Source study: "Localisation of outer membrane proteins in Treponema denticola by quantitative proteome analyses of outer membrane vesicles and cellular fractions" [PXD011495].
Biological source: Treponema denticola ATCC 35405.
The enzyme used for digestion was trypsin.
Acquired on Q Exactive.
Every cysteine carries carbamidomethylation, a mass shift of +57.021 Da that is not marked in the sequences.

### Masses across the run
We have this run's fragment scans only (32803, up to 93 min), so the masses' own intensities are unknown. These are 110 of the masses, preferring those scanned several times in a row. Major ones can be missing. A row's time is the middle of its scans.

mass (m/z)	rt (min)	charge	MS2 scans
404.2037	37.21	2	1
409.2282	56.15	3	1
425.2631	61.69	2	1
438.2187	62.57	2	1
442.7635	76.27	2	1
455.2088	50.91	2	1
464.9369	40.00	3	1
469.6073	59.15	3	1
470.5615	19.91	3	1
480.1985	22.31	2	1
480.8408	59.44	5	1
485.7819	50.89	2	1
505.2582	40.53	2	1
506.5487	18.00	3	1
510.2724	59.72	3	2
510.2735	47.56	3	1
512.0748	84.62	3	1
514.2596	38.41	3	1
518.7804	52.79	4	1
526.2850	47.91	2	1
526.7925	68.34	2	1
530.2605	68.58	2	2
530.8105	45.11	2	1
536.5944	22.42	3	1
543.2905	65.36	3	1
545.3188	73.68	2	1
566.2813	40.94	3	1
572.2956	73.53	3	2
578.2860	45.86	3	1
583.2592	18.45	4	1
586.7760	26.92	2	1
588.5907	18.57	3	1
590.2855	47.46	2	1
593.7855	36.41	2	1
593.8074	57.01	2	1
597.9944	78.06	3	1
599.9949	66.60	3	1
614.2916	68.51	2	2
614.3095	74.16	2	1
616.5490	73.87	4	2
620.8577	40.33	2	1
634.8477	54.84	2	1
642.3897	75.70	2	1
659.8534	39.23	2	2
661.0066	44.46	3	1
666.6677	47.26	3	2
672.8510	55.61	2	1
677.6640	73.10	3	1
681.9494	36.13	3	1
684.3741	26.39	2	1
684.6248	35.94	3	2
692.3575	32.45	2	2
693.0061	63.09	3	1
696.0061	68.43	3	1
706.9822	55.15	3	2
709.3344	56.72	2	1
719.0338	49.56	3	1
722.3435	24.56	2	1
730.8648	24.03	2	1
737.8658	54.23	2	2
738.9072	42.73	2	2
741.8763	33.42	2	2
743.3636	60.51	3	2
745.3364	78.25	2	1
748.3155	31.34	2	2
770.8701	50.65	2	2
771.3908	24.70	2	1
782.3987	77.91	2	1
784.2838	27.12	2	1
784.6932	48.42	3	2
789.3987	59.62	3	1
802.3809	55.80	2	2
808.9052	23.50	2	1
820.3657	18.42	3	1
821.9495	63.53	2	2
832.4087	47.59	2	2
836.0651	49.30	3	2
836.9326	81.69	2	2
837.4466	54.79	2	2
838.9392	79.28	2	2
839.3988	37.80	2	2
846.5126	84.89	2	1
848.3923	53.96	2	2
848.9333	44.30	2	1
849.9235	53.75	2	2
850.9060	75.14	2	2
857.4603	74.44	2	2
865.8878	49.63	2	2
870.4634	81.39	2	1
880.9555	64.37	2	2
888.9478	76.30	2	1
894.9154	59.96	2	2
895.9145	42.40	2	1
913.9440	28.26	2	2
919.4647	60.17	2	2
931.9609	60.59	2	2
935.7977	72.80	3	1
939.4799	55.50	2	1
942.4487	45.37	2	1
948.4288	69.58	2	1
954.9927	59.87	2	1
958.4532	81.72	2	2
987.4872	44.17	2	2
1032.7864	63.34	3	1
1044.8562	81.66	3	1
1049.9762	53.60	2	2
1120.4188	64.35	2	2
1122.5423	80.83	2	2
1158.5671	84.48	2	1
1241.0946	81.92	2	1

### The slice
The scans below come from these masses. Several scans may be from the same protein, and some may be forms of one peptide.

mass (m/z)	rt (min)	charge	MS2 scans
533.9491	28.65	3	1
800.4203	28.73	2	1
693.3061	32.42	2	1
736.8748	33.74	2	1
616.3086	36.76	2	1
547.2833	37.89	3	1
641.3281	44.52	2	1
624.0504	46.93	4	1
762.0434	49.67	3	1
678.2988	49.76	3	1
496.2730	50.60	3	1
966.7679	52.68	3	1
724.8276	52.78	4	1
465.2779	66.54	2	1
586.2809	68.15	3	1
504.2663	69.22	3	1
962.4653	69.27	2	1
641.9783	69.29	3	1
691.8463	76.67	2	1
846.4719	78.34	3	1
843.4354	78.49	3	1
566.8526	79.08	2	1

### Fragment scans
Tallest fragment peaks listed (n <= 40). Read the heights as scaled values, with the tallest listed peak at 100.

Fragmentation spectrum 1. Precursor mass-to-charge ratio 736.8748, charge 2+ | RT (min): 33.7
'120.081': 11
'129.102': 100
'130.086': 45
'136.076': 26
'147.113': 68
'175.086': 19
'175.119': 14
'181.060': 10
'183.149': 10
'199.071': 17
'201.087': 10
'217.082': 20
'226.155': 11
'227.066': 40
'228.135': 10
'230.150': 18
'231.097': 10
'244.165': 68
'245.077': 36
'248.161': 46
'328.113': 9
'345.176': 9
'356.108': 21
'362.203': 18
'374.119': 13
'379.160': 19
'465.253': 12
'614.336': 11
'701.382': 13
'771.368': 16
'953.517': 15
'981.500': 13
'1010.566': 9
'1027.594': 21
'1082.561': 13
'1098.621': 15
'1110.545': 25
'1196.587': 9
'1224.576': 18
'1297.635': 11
Identified fragments: 129.102 y1-H2O; 130.086 y1-NH3; 147.113 y1; 201.087 internal EA; 217.082 a2; 227.066 b2-H2O; 230.150 y2-H2O; 245.077 b2; 248.161 y2; 345.176 y3-NH3; 356.108 b3-H2O; 362.203 y3; 374.119 b3; 614.336 y11++; 701.382 y6; 771.368 b7; 981.500 b9; 1010.566 y9-NH3; 1027.594 y9; 1098.621 y10; 1110.545 b10; 1196.587 a11; 1224.576 b11
Rank 1: EDEAGLRPIENTK as its M+1 isotope - 99%
Source protein: GGDEF domain protein (TDE_1456, Q73MQ2)

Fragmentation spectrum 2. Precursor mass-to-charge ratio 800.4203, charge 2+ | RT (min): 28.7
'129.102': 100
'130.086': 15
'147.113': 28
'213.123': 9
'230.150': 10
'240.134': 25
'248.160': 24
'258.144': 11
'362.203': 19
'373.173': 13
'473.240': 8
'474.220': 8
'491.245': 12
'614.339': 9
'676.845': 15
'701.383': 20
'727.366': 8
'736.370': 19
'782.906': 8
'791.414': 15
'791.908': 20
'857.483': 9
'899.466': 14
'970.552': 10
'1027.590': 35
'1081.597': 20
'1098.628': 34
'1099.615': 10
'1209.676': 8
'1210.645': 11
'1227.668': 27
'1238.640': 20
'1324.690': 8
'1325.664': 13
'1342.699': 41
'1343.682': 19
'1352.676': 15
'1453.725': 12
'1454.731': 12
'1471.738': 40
Identified fragments: 129.102 y1-H2O; 130.086 y1-NH3; 147.113 y1; 230.150 a2; 240.134 b2-H2O; 248.160 y2; 258.144 b2; 362.203 y3; 373.173 b3; 473.240 y4-H2O; 474.220 y4-NH3; 491.245 y4; 614.339 y11++; 676.845 b12++; 701.383 y6; 727.366 b13++; 736.370 y13++; 791.414 p-H2O++; 791.908 p-NH3++; 857.483 y7; 899.466 b8; 1027.590 y9; 1081.597 y10-NH3; 1098.628 y10; 1210.645 y11-NH3; 1227.668 y11; 1238.640 b11; 1324.690 y12-H2O; 1325.664 y12-NH3; 1342.699 y12; 1352.676 b12; 1453.725 b13; 1454.731 b13 M+1; 1471.738 y13
Rank 1: KEDEAGLRPIENTK - 99%
Source protein: GGDEF domain protein (TDE_1456, Q73MQ2)

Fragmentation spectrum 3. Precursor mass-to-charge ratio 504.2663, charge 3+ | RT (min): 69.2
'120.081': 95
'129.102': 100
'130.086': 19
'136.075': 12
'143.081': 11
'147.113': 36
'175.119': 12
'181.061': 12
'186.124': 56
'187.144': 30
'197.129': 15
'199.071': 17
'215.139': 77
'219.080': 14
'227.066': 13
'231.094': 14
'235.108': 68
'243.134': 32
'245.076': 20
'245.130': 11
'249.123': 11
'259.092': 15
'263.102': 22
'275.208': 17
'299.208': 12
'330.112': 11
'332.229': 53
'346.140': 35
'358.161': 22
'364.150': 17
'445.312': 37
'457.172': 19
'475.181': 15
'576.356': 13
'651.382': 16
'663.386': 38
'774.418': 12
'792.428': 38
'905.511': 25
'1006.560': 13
Identified fragments: 120.081 immonium F; 129.102 y1-H2O; 130.086 y1-NH3; 147.113 y1; 186.124 internal GK; 215.139 a2; 219.080 internal SM; 227.066 internal ED-H2O; 235.108 internal DF-CO; 243.134 b2; 245.076 internal ED; 245.130 internal MI; 249.123 internal FT; 263.102 internal DF; 275.208 y2; 299.208 internal IGK; 332.229 y3; 346.140 internal DFT-H2O; 358.161 b3; 364.150 internal DFT; 445.312 y4; 576.356 y5; 663.386 y6; 774.418 y7-H2O; 792.428 y7; 905.511 y8; 1006.560 y9
Rank 1: LEDFTLESMIGKK - 99%
Source protein: GGDEF domain protein (TDE_1456, Q73MQ2)

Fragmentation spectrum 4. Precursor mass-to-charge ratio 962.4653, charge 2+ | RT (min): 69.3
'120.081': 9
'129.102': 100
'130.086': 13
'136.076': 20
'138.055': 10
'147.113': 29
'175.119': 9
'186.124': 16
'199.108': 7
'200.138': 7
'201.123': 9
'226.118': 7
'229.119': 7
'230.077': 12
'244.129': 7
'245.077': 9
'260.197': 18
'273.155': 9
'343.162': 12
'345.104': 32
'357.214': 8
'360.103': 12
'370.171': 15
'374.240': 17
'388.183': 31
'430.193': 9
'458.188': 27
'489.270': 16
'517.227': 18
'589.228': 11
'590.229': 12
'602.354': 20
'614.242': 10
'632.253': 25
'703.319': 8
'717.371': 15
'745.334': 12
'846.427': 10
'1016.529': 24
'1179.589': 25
Identified fragments: 129.102 y1-H2O; 130.086 y1-NH3; 136.076 immonium Y; 147.113 y1; 186.124 internal GK; 201.123 internal DI-CO; 229.119 internal DI; 230.077 internal DN; 244.129 internal KD; 245.077 internal DE; 260.197 y2; 273.155 b3; 343.162 internal LDN; 357.214 y3-NH3; 360.103 internal DED; 370.171 b4-H2O; 374.240 y3; 388.183 b4; 430.193 internal GKDE; 458.188 internal DLDN; 489.270 y4; 517.227 b5; 602.354 y5; 614.242 b6-H2O; 632.253 b6; 717.371 y6; 745.334 b7; 846.427 y7; 1016.529 y9; 1179.589 y10
Rank 1: SGKDEDIYGLEDLDNLK - 99%
Source protein: GGDEF domain protein (TDE_1456, Q73MQ2)

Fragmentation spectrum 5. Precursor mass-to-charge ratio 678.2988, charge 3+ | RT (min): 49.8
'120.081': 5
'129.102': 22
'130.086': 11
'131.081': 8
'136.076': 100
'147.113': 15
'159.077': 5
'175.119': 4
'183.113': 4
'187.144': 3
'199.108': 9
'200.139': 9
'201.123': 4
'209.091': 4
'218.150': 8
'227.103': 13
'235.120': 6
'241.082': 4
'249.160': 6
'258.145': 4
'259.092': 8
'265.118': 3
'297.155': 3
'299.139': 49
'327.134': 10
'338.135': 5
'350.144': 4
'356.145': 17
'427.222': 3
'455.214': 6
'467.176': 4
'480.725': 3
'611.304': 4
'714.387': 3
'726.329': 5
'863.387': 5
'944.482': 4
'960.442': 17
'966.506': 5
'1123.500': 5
Identified fragments: 129.102 y1-H2O; 130.086 y1-NH3; 136.076 immonium Y; 147.113 y1; 199.108 internal EP-CO; 200.139 y2-H2O; 201.123 y2-NH3; 209.091 internal EP-H2O; 218.150 y2; 227.103 internal EP; 235.120 internal PH; 241.082 internal EE-H2O; 259.092 internal EE; 265.118 internal YT; 299.139 a2; 327.134 b2; 338.135 internal EPE-H2O; 350.144 internal PHD; 356.145 internal EPE; 455.214 internal PEEV; 480.725 y8++; 611.304 y5; 726.329 y6; 863.387 y7; 960.442 y8; 1123.500 y9
Rank 1: YYEPEEVYPHDYTEAK - 99%
Source protein: GGDEF domain protein (TDE_1456, Q73MQ2)

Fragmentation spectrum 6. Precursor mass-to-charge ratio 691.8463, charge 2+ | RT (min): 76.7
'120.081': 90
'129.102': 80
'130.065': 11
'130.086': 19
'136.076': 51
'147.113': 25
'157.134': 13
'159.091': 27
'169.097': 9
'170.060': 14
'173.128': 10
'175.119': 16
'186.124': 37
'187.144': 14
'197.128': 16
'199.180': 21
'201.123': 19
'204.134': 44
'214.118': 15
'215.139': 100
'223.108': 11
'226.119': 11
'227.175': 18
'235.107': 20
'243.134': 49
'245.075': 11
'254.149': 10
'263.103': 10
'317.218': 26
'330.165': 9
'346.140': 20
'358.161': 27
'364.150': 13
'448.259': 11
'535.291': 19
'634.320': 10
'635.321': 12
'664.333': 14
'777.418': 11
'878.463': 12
Compared with scan 3, this peptide measures about 128.10 Da lighter. Recurring here: scan 3's b2, b3 and y1. Moved by the same mass: that scan's y3 to 204.134 (y2 here), y4 to 317.218 (y3 here), y5 to 448.259 (y4 here), y6 to 535.291 (y5 here), y7 to 664.333 (y6 here).
Identified fragments: 120.081 immonium F; 129.102 y1-H2O; 130.086 y1-NH3; 147.113 y1; 186.124 y2-H2O; 204.134 y2; 215.139 a2; 235.107 internal DF-CO; 243.134 b2; 245.075 internal ED; 263.103 internal DF; 317.218 y3; 330.165 a3; 346.140 internal DFT-H2O; 358.161 b3; 364.150 internal DFT; 448.259 y4; 535.291 y5; 664.333 y6; 777.418 y7; 878.463 y8
Rank 1: LEDFTLESMIGK - 99%
Source protein: GGDEF domain protein (TDE_1456, Q73MQ2)

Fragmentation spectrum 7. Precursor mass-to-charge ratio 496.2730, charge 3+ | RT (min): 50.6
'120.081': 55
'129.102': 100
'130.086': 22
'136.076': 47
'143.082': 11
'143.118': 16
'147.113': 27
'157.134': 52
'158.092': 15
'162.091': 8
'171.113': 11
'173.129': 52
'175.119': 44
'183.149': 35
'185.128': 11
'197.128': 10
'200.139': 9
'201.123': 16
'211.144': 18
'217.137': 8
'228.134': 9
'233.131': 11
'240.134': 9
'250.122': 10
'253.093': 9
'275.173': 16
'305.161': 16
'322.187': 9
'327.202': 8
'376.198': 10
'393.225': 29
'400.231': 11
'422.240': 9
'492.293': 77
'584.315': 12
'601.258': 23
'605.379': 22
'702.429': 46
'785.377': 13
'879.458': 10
Identified fragments: 120.081 immonium F; 143.118 internal VA-CO; 157.134 a2; 158.092 y1-NH3; 171.113 internal VA; 175.119 y1; 183.149 internal PI-CO; 185.128 b2; 211.144 internal PI; 305.161 y2-NH3; 322.187 y2; 376.198 y3-NH3; 393.225 y3; 400.231 y7-H2O++; 492.293 y4; 605.379 y5; 702.429 y6; 785.377 b7
Rank 1: AIKNNEDPIVAFR - 99%
Source protein: GGDEF domain protein (TDE_1456, Q73MQ2)

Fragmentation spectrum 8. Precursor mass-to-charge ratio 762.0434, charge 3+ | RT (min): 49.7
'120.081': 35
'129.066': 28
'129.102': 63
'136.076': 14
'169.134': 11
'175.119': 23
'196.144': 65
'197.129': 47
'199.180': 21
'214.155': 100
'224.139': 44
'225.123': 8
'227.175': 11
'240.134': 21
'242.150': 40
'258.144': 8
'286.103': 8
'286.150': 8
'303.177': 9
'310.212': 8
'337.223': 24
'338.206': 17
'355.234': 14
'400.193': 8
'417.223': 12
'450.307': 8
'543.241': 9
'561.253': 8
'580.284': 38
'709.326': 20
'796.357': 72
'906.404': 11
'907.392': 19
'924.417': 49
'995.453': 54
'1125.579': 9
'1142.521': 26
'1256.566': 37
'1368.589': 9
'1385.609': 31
Identified fragments: 120.081 immonium F; 136.076 immonium Y; 175.119 y1; 199.180 internal II-CO; 214.155 a2; 224.139 b2-H2O; 225.123 b2-NH3; 227.175 internal II; 240.134 internal EK-H2O; 242.150 b2; 258.144 internal EK; 286.150 y2-NH3; 303.177 y2; 337.223 b3-H2O; 338.206 b3-NH3; 355.234 b3; 400.193 y3-NH3; 417.223 y3; 450.307 b4-H2O; 580.284 y4; 709.326 y5; 796.357 y6; 906.404 y7-H2O; 907.392 y7-NH3; 924.417 y7; 995.453 y8; 1125.579 b10-NH3; 1142.521 y9; 1256.566 y10; 1368.589 y11-NH3; 1385.609 y11
Rank 1: QIIISSEKENFAQSEYNQR - 99%
Source protein: GGDEF domain protein (TDE_1456, Q73MQ2)

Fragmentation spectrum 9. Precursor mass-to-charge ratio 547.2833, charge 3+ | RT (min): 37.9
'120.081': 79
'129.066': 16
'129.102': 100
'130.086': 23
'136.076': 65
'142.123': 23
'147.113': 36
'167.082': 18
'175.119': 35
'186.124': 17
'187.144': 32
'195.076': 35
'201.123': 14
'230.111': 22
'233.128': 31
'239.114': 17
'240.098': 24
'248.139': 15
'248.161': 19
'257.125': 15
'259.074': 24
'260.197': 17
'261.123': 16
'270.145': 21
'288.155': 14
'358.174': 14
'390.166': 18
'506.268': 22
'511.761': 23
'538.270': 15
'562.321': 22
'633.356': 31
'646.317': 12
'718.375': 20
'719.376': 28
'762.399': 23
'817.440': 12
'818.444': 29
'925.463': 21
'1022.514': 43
Identified fragments: 120.081 immonium F; 129.102 y1-H2O; 130.086 y1-NH3; 136.076 immonium Y; 147.113 y1; 187.144 a2; 248.161 y2; 358.174 internal TQQ; 390.166 internal PYE; 511.761 y9++; 562.321 y5; 633.356 y6; 646.317 internal PYEAGK; 762.399 y7; 925.463 y8; 1022.514 y9
Rank 1: ITQQFPYEAGKETK - 99%
Source protein: GGDEF domain protein (TDE_1456, Q73MQ2)

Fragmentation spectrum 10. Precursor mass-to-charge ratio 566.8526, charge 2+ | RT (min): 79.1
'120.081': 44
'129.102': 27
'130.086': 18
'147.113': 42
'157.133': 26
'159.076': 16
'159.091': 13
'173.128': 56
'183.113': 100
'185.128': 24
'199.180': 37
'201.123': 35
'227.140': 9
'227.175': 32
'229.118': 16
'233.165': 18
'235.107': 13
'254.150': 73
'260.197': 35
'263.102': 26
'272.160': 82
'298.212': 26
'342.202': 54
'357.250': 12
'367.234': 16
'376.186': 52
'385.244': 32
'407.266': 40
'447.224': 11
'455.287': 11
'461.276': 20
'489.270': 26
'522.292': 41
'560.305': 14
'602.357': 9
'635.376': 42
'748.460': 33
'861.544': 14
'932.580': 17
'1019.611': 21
Identified fragments: 120.081 immonium F; 129.102 y1-H2O; 130.086 y1-NH3; 147.113 y1; 157.133 internal AL-CO; 159.076 internal SA; 173.128 a2; 183.113 b2-H2O; 185.128 internal AL; 199.180 internal LL-CO; 201.123 b2; 227.175 internal LL; 229.118 internal ID; 235.107 internal DF-CO; 254.150 b3-H2O; 260.197 y2; 263.102 internal DF; 272.160 b3; 298.212 internal ALL; 342.202 internal LID; 357.250 a4; 367.234 b4-H2O; 376.186 internal IDF; 385.244 b4; 407.266 y3; 455.287 internal LLID; 489.270 internal LIDF; 522.292 y4; 635.376 y5; 748.460 y6; 861.544 y7; 932.580 y8; 1019.611 y9
Rank 1: ISALLIDFIK - 99%
Source protein: GGDEF domain protein (TDE_1456, Q73MQ2)

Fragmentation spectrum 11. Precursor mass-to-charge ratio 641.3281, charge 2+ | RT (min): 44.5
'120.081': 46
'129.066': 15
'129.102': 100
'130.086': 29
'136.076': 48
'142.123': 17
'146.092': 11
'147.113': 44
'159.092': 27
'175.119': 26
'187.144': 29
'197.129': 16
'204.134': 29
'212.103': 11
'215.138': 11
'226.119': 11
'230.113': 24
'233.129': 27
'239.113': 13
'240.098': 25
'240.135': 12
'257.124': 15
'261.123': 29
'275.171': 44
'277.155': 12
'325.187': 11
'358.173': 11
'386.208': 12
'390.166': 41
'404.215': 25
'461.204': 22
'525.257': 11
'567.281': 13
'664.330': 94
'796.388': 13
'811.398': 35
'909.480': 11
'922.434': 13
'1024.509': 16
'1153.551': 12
Against scan 9, the neutral mass is about 358.19 Da lighter. Shared peaks include scan 9's y1. Moved by the same mass: scan 9's y5 to 204.134 (y2 here), y6 to 275.171 (y3 here), y7 to 404.215 (y4 here), y8 to 567.281 (y5 here), y9 to 664.330 (y6 here).
Identified fragments: 120.081 immonium F; 129.066 internal AG; 129.102 y1-H2O; 130.086 y1-NH3; 136.076 immonium Y; 147.113 y1; 187.144 a2; 197.129 b2-H2O; 204.134 y2; 212.103 internal TQ-H2O; 215.138 b2; 230.113 internal TQ; 233.129 internal PY-CO; 257.124 internal QQ; 261.123 internal PY; 275.171 y3; 325.187 b3-H2O; 358.173 internal TQQ; 386.208 y4-H2O; 390.166 internal PYE; 404.215 y4; 461.204 internal PYEA; 525.257 y9-H2O++; 567.281 y5; 664.330 y6; 811.398 y7; 922.434 y8-NH3
Rank 1: ITQQFPYEAGK - 99%
Source protein: GGDEF domain protein (TDE_1456, Q73MQ2)

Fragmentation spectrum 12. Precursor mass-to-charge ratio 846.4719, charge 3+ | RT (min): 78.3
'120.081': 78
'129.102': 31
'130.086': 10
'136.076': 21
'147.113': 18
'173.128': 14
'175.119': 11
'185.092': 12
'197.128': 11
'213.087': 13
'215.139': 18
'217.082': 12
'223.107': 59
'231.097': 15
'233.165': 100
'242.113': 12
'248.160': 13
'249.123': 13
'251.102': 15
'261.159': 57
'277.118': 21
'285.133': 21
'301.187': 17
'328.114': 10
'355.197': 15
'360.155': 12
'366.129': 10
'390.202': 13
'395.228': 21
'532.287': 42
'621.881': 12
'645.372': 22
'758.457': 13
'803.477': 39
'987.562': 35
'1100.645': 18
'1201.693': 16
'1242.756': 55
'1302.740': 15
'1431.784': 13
Identified fragments: 136.076 immonium Y; 175.119 y1; 223.107 a2; 251.102 b2; 366.129 b3; 621.881 y11++; 803.477 y7; 1242.756 y11
Rank 1: SYDTELVLTASIPTLKPAAIYLR as its M+2 isotope - 60%
Source protein: GGDEF domain protein (TDE_1456, Q73MQ2), if the peptide is right

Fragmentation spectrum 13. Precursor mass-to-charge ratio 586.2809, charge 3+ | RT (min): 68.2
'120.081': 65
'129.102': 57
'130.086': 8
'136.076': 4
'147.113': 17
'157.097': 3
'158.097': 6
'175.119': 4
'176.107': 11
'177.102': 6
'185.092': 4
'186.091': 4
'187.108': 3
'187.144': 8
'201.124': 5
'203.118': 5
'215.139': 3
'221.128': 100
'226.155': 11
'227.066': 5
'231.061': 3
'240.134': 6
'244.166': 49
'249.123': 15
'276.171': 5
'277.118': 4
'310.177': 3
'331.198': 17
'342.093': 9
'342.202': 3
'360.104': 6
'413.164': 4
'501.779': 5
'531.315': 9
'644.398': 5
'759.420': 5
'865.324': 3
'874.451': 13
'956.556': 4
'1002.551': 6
Identified fragments: 120.081 immonium F; 129.102 y1-H2O; 130.086 y1-NH3; 147.113 y1; 157.097 y3-H2O++; 185.092 internal SP; 201.124 internal IS; 221.128 a2; 226.155 y2-H2O; 231.061 internal DD; 244.166 y2; 249.123 b2; 276.171 internal FK; 277.118 internal FE; 331.198 y3; 342.093 internal EDD-H2O; 360.104 internal EDD; 501.779 y9++; 531.315 y5; 644.398 y6; 759.420 y7; 874.451 y8; 1002.551 y9
Rank 1: TFEDDFKDDISLSPK - 99%
Source protein: GGDEF domain protein (TDE_1456, Q73MQ2)

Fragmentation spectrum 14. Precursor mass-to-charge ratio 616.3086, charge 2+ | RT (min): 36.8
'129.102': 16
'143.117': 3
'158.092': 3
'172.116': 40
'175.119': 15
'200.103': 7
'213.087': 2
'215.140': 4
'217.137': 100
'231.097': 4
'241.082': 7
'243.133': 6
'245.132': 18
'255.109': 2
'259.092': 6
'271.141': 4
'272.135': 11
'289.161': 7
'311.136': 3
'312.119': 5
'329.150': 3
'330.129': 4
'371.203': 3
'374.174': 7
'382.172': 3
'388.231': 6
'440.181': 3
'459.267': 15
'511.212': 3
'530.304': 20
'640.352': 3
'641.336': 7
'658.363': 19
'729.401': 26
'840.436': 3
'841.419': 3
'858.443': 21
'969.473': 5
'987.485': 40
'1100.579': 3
Identified fragments: 158.092 y1-NH3; 175.119 y1; 200.103 internal AQ; 215.140 internal IE-CO; 217.137 a2; 231.097 internal EE-CO; 241.082 internal EE-H2O; 243.133 internal IE; 245.132 b2; 259.092 internal EE; 271.141 internal AQA; 272.135 y2-NH3; 289.161 y2; 312.119 internal EEA-H2O; 330.129 internal EEA; 371.203 y3-NH3; 374.174 b3; 388.231 y3; 459.267 y4; 530.304 y5; 641.336 y6-NH3; 658.363 y6; 729.401 y7; 840.436 y8-H2O; 841.419 y8-NH3; 858.443 y8; 969.473 y9-H2O; 987.485 y9; 1100.579 y10
Rank 1: MIEEAQAAVNR - 99%
Source protein: GGDEF domain protein (TDE_1456, Q73MQ2)

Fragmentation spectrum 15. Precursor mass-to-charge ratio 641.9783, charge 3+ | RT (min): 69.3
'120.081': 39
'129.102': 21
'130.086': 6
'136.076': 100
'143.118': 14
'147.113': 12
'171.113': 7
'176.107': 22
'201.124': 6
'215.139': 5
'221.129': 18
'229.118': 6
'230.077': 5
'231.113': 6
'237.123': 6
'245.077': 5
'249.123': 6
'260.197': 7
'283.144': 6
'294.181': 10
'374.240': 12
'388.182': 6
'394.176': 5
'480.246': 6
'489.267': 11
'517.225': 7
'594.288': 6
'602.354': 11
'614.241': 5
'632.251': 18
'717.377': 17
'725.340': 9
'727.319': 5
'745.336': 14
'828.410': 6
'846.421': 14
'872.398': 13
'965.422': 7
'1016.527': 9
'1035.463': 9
The same neutral mass as scan 4, in a different charge state and at about the same time. The peaks in common include scan 4's y1, y2, y3, y4, y5, y6, y7 and y9.
Identified fragments: 129.102 y1-H2O; 130.086 y1-NH3; 136.076 immonium Y; 143.118 internal GL-CO; 147.113 y1; 171.113 internal GL; 201.124 internal DI-CO; 229.118 internal DI; 230.077 internal DN; 245.077 internal DE; 260.197 y2; 374.240 y3; 388.182 b4; 489.267 y4; 517.225 b5; 602.354 y5; 614.241 b6-H2O; 632.251 b6; 717.377 y6; 727.319 b7-H2O; 745.336 b7; 828.410 y7-H2O; 846.421 y7; 965.422 b9; 1016.527 y9
Rank 1: SGKDEDIYGLEDLDNLK - 99%
Source protein: GGDEF domain protein (TDE_1456, Q73MQ2)

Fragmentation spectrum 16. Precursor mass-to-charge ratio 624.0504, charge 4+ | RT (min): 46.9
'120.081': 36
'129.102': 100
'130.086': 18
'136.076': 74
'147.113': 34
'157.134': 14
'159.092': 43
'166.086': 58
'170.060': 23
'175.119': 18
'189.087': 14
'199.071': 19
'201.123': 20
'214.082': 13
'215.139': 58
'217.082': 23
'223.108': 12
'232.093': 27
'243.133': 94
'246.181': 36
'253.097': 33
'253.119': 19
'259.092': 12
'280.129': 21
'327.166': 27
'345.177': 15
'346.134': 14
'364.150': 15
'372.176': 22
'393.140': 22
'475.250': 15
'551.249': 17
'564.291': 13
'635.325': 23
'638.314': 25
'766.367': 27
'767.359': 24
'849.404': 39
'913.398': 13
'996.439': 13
Identified fragments: 129.102 y1-H2O; 130.086 y1-NH3; 136.076 immonium Y; 147.113 y1; 246.181 y2; 393.140 internal YND; 475.250 y4; 638.314 y5; 767.359 y6
Rank 1: LKEEKDISYISSDSEEYNDVK as its M+2 isotope - 90%
Source protein: GGDEF domain protein (TDE_1456, Q73MQ2)

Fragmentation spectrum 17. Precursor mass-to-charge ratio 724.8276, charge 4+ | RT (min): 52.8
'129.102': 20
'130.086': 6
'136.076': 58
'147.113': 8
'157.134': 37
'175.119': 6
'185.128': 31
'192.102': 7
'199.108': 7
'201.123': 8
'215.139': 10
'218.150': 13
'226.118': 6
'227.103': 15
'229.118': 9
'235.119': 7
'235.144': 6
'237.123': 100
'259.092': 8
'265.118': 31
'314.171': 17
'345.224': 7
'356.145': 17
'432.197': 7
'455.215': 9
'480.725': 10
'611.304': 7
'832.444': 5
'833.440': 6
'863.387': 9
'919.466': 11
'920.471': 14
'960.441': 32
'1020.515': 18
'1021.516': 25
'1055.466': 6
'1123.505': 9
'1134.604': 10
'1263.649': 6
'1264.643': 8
Against scan 5, this peptide measures about 863.41 Da heavier. Shared peaks include that scan's y1, y2, y5, y7, y8, y8++ and y9.
Identified fragments: 129.102 y1-H2O; 130.086 y1-NH3; 136.076 immonium Y; 147.113 y1; 199.108 internal EP-CO; 201.123 y2-NH3; 218.150 y2; 227.103 internal EP; 229.118 internal VE; 235.119 internal PH; 237.123 a2; 259.092 internal EE; 265.118 b2; 356.145 internal EPE; 432.197 y7++; 455.215 internal PEEV; 480.725 y8++; 611.304 y5; 863.387 y7; 960.441 y8; 1123.505 y9
Rank 1: TYVEENKYYEPEEVYPHDYTEAK - 90%
Source protein: GGDEF domain protein (TDE_1456, Q73MQ2)

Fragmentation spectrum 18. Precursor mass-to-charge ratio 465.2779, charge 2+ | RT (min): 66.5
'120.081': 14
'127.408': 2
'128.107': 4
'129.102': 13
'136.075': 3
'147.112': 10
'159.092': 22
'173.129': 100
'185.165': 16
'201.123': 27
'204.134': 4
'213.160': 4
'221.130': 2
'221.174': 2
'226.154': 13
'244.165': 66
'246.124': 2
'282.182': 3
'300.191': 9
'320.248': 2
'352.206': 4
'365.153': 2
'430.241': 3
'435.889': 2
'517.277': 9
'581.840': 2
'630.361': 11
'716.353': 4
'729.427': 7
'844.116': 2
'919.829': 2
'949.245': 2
Identified fragments: 129.102 y1-H2O; 147.112 y1; 159.092 immonium W; 173.129 a2; 185.165 internal IV-CO; 201.123 b2; 213.160 internal IV; 226.154 y2-H2O; 244.165 y2; 282.182 b3-H2O; 300.191 b3; 430.241 y3; 517.277 y4; 630.361 y5; 729.427 y6
Rank 1: SIVISWPK - 99%
Source protein: GGDEF domain protein (TDE_1456, Q73MQ2)

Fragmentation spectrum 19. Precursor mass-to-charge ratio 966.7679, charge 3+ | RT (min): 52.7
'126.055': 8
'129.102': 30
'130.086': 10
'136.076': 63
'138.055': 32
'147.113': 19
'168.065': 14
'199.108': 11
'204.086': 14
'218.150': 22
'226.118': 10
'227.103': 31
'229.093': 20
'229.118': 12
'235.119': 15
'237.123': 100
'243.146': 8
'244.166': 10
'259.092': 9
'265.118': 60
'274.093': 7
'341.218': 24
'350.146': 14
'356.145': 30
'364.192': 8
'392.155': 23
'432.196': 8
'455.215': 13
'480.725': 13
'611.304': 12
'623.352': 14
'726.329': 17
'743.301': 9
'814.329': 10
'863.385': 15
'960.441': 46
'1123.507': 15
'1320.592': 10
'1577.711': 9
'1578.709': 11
Identified fragments: 129.102 y1-H2O; 130.086 y1-NH3; 136.076 immonium Y; 147.113 y1; 199.108 internal EP-CO; 218.150 y2; 227.103 internal EP; 229.118 internal VE; 235.119 internal PH; 237.123 a2; 243.146 internal NK; 259.092 internal EE; 265.118 b2; 350.146 internal PHD; 356.145 internal EPE; 432.196 y7++; 455.215 internal PEEV; 480.725 y8++; 611.304 y5; 726.329 y6; 743.301 internal PHDYTE; 863.385 y7; 960.441 y8; 1123.507 y9; 1577.711 y13; 1578.709 y13 M+1
Rank 1: TYVEENKYYEPEEVYPHDYTEAK as its M+2 isotope - 90%
Source protein: GGDEF domain protein (TDE_1456, Q73MQ2)

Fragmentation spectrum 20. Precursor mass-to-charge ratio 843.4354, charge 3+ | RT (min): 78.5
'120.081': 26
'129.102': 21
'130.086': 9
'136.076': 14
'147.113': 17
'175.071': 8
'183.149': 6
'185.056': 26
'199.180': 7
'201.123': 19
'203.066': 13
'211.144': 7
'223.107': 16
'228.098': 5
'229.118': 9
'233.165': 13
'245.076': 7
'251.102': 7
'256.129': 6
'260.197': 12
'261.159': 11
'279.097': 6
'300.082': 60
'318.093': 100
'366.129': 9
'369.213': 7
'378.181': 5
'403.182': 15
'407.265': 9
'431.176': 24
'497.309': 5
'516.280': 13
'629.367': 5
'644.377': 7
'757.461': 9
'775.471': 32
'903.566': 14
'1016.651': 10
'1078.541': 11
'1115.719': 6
Identified fragments: 120.081 immonium F; 129.102 y1-H2O; 130.086 y1-NH3; 136.076 immonium Y; 147.113 y1; 175.071 a2; 185.056 b2-H2O; 201.123 internal IS; 203.066 b2; 223.107 internal SY-CO; 229.118 internal DL; 233.165 internal LF-CO; 245.076 internal DE; 251.102 internal SY; 256.129 internal PAS; 260.197 y2; 261.159 internal LF; 279.097 internal YD; 300.082 b3-H2O; 318.093 b3; 366.129 internal SYD; 369.213 internal PASL; 403.182 a4; 407.265 y3; 431.176 b4; 516.280 internal PASLF; 629.367 internal PASLFI; 757.461 y7-H2O; 775.471 y7; 903.566 y8; 1016.651 y9; 1115.719 y10
Rank 1: DSDLISYDEGGNFVIKPASLFIK - 90%
Source protein: GGDEF domain protein (TDE_1456, Q73MQ2)

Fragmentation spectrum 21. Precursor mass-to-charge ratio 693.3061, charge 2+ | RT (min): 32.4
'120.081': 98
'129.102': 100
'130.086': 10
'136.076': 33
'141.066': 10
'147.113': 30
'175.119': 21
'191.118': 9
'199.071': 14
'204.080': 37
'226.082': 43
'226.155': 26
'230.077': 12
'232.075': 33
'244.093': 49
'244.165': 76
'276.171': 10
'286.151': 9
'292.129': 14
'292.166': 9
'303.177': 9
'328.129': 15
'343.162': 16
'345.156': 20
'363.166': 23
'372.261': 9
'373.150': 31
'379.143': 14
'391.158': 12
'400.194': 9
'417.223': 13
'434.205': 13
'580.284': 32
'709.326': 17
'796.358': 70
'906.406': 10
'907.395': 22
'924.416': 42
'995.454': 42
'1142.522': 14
Compared with scan 8, the neutral mass is about 898.51 Da lighter. Recurring here: scan 8's y2, y3, y4, y5, y6, y7, y8 and y9.
Identified fragments: 120.081 immonium F; 136.076 immonium Y; 175.119 y1; 226.082 b2-H2O; 244.093 b2; 286.151 y2-NH3; 303.177 y2; 363.166 a3; 373.150 b3-H2O; 391.158 b3; 400.194 y3-NH3; 417.223 y3; 434.205 internal FAQS; 580.284 y4; 709.326 y5; 796.358 y6; 906.406 y7-H2O; 907.395 y7-NH3; 924.416 y7; 995.454 y8; 1142.522 y9
Rank 1: ENFAQSEYNQR - 99%
Source protein: GGDEF domain protein (TDE_1456, Q73MQ2)

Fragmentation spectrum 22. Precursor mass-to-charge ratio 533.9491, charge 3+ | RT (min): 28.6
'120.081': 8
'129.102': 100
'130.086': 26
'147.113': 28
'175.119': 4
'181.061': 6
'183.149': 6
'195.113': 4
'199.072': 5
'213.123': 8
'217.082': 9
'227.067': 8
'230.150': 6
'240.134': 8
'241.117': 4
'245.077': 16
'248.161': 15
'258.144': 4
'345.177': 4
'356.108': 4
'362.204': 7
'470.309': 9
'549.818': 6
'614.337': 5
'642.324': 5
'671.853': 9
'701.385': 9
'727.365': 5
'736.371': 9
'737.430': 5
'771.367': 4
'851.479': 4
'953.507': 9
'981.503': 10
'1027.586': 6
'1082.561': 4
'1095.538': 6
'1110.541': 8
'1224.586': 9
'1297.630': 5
Same neutral mass as scan 2, in a different charge state and at about the same time. Recurring here: scan 2's b13++, y1, y2, y3, y6, y9, y11++ and y13++.
Identified fragments: 129.102 y1-H2O; 130.086 y1-NH3; 147.113 y1; 230.150 a2; 240.134 b2-H2O; 241.117 b2-NH3; 248.161 y2; 258.144 b2; 345.177 a3; 362.204 y3; 549.818 y10++; 614.337 y11++; 671.853 y12++; 701.385 y6; 727.365 b13++; 736.371 y13++; 1027.586 y9
Rank 1: KEDEAGLRPIENTK - 99%
Source protein: GGDEF domain protein (TDE_1456, Q73MQ2)

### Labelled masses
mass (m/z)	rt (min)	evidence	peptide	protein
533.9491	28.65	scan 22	KEDEAGLRPIENTK	GGDEF domain protein (Q73MQ2)
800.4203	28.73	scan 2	KEDEAGLRPIENTK	GGDEF domain protein (Q73MQ2)
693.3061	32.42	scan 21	ENFAQSEYNQR	GGDEF domain protein (Q73MQ2)
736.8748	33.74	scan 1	EDEAGLRPIENTK as its M+1 isotope	GGDEF domain protein (Q73MQ2)
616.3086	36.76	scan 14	MIEEAQAAVNR	GGDEF domain protein (Q73MQ2)
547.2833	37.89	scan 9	ITQQFPYEAGKETK	GGDEF domain protein (Q73MQ2)
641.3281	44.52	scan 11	ITQQFPYEAGK	GGDEF domain protein (Q73MQ2)
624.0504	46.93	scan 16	LKEEKDISYISSDSEEYNDVK as its M+2 isotope	GGDEF domain protein (Q73MQ2)
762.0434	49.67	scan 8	QIIISSEKENFAQSEYNQR	GGDEF domain protein (Q73MQ2)
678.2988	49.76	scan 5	YYEPEEVYPHDYTEAK	GGDEF domain protein (Q73MQ2)
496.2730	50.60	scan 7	AIKNNEDPIVAFR	GGDEF domain protein (Q73MQ2)
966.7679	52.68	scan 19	TYVEENKYYEPEEVYPHDYTEAK as its M+2 isotope	GGDEF domain protein (Q73MQ2)
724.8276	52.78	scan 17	TYVEENKYYEPEEVYPHDYTEAK	GGDEF domain protein (Q73MQ2)
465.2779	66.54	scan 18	SIVISWPK	GGDEF domain protein (Q73MQ2)
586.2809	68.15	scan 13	TFEDDFKDDISLSPK	GGDEF domain protein (Q73MQ2)
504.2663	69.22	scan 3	LEDFTLESMIGKK	GGDEF domain protein (Q73MQ2)
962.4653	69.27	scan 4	SGKDEDIYGLEDLDNLK	GGDEF domain protein (Q73MQ2)
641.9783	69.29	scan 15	SGKDEDIYGLEDLDNLK	GGDEF domain protein (Q73MQ2)
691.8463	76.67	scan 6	LEDFTLESMIGK	GGDEF domain protein (Q73MQ2)
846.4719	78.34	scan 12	SYDTELVLTASIPTLKPAAIYLR as its M+2 isotope (uncertain)	GGDEF domain protein (Q73MQ2), if the peptide is right
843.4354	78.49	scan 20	DSDLISYDEGGNFVIKPASLFIK	GGDEF domain protein (Q73MQ2)
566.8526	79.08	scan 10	ISALLIDFIK	GGDEF domain protein (Q73MQ2)

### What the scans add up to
- Scans 1, 2, 3, 4, 5, 6, 7, 8, 9, 10, 11, 13, 14, 15, 16, 17, 18, 19, 20, 21 and 22: 18 peptides of GGDEF domain protein (TDE_1456, Q73MQ2). These scans cover residues 49-67, 88-118, 192-295, 351-373 and 439-462 of its 475 residues. Scan 12 may belong here too.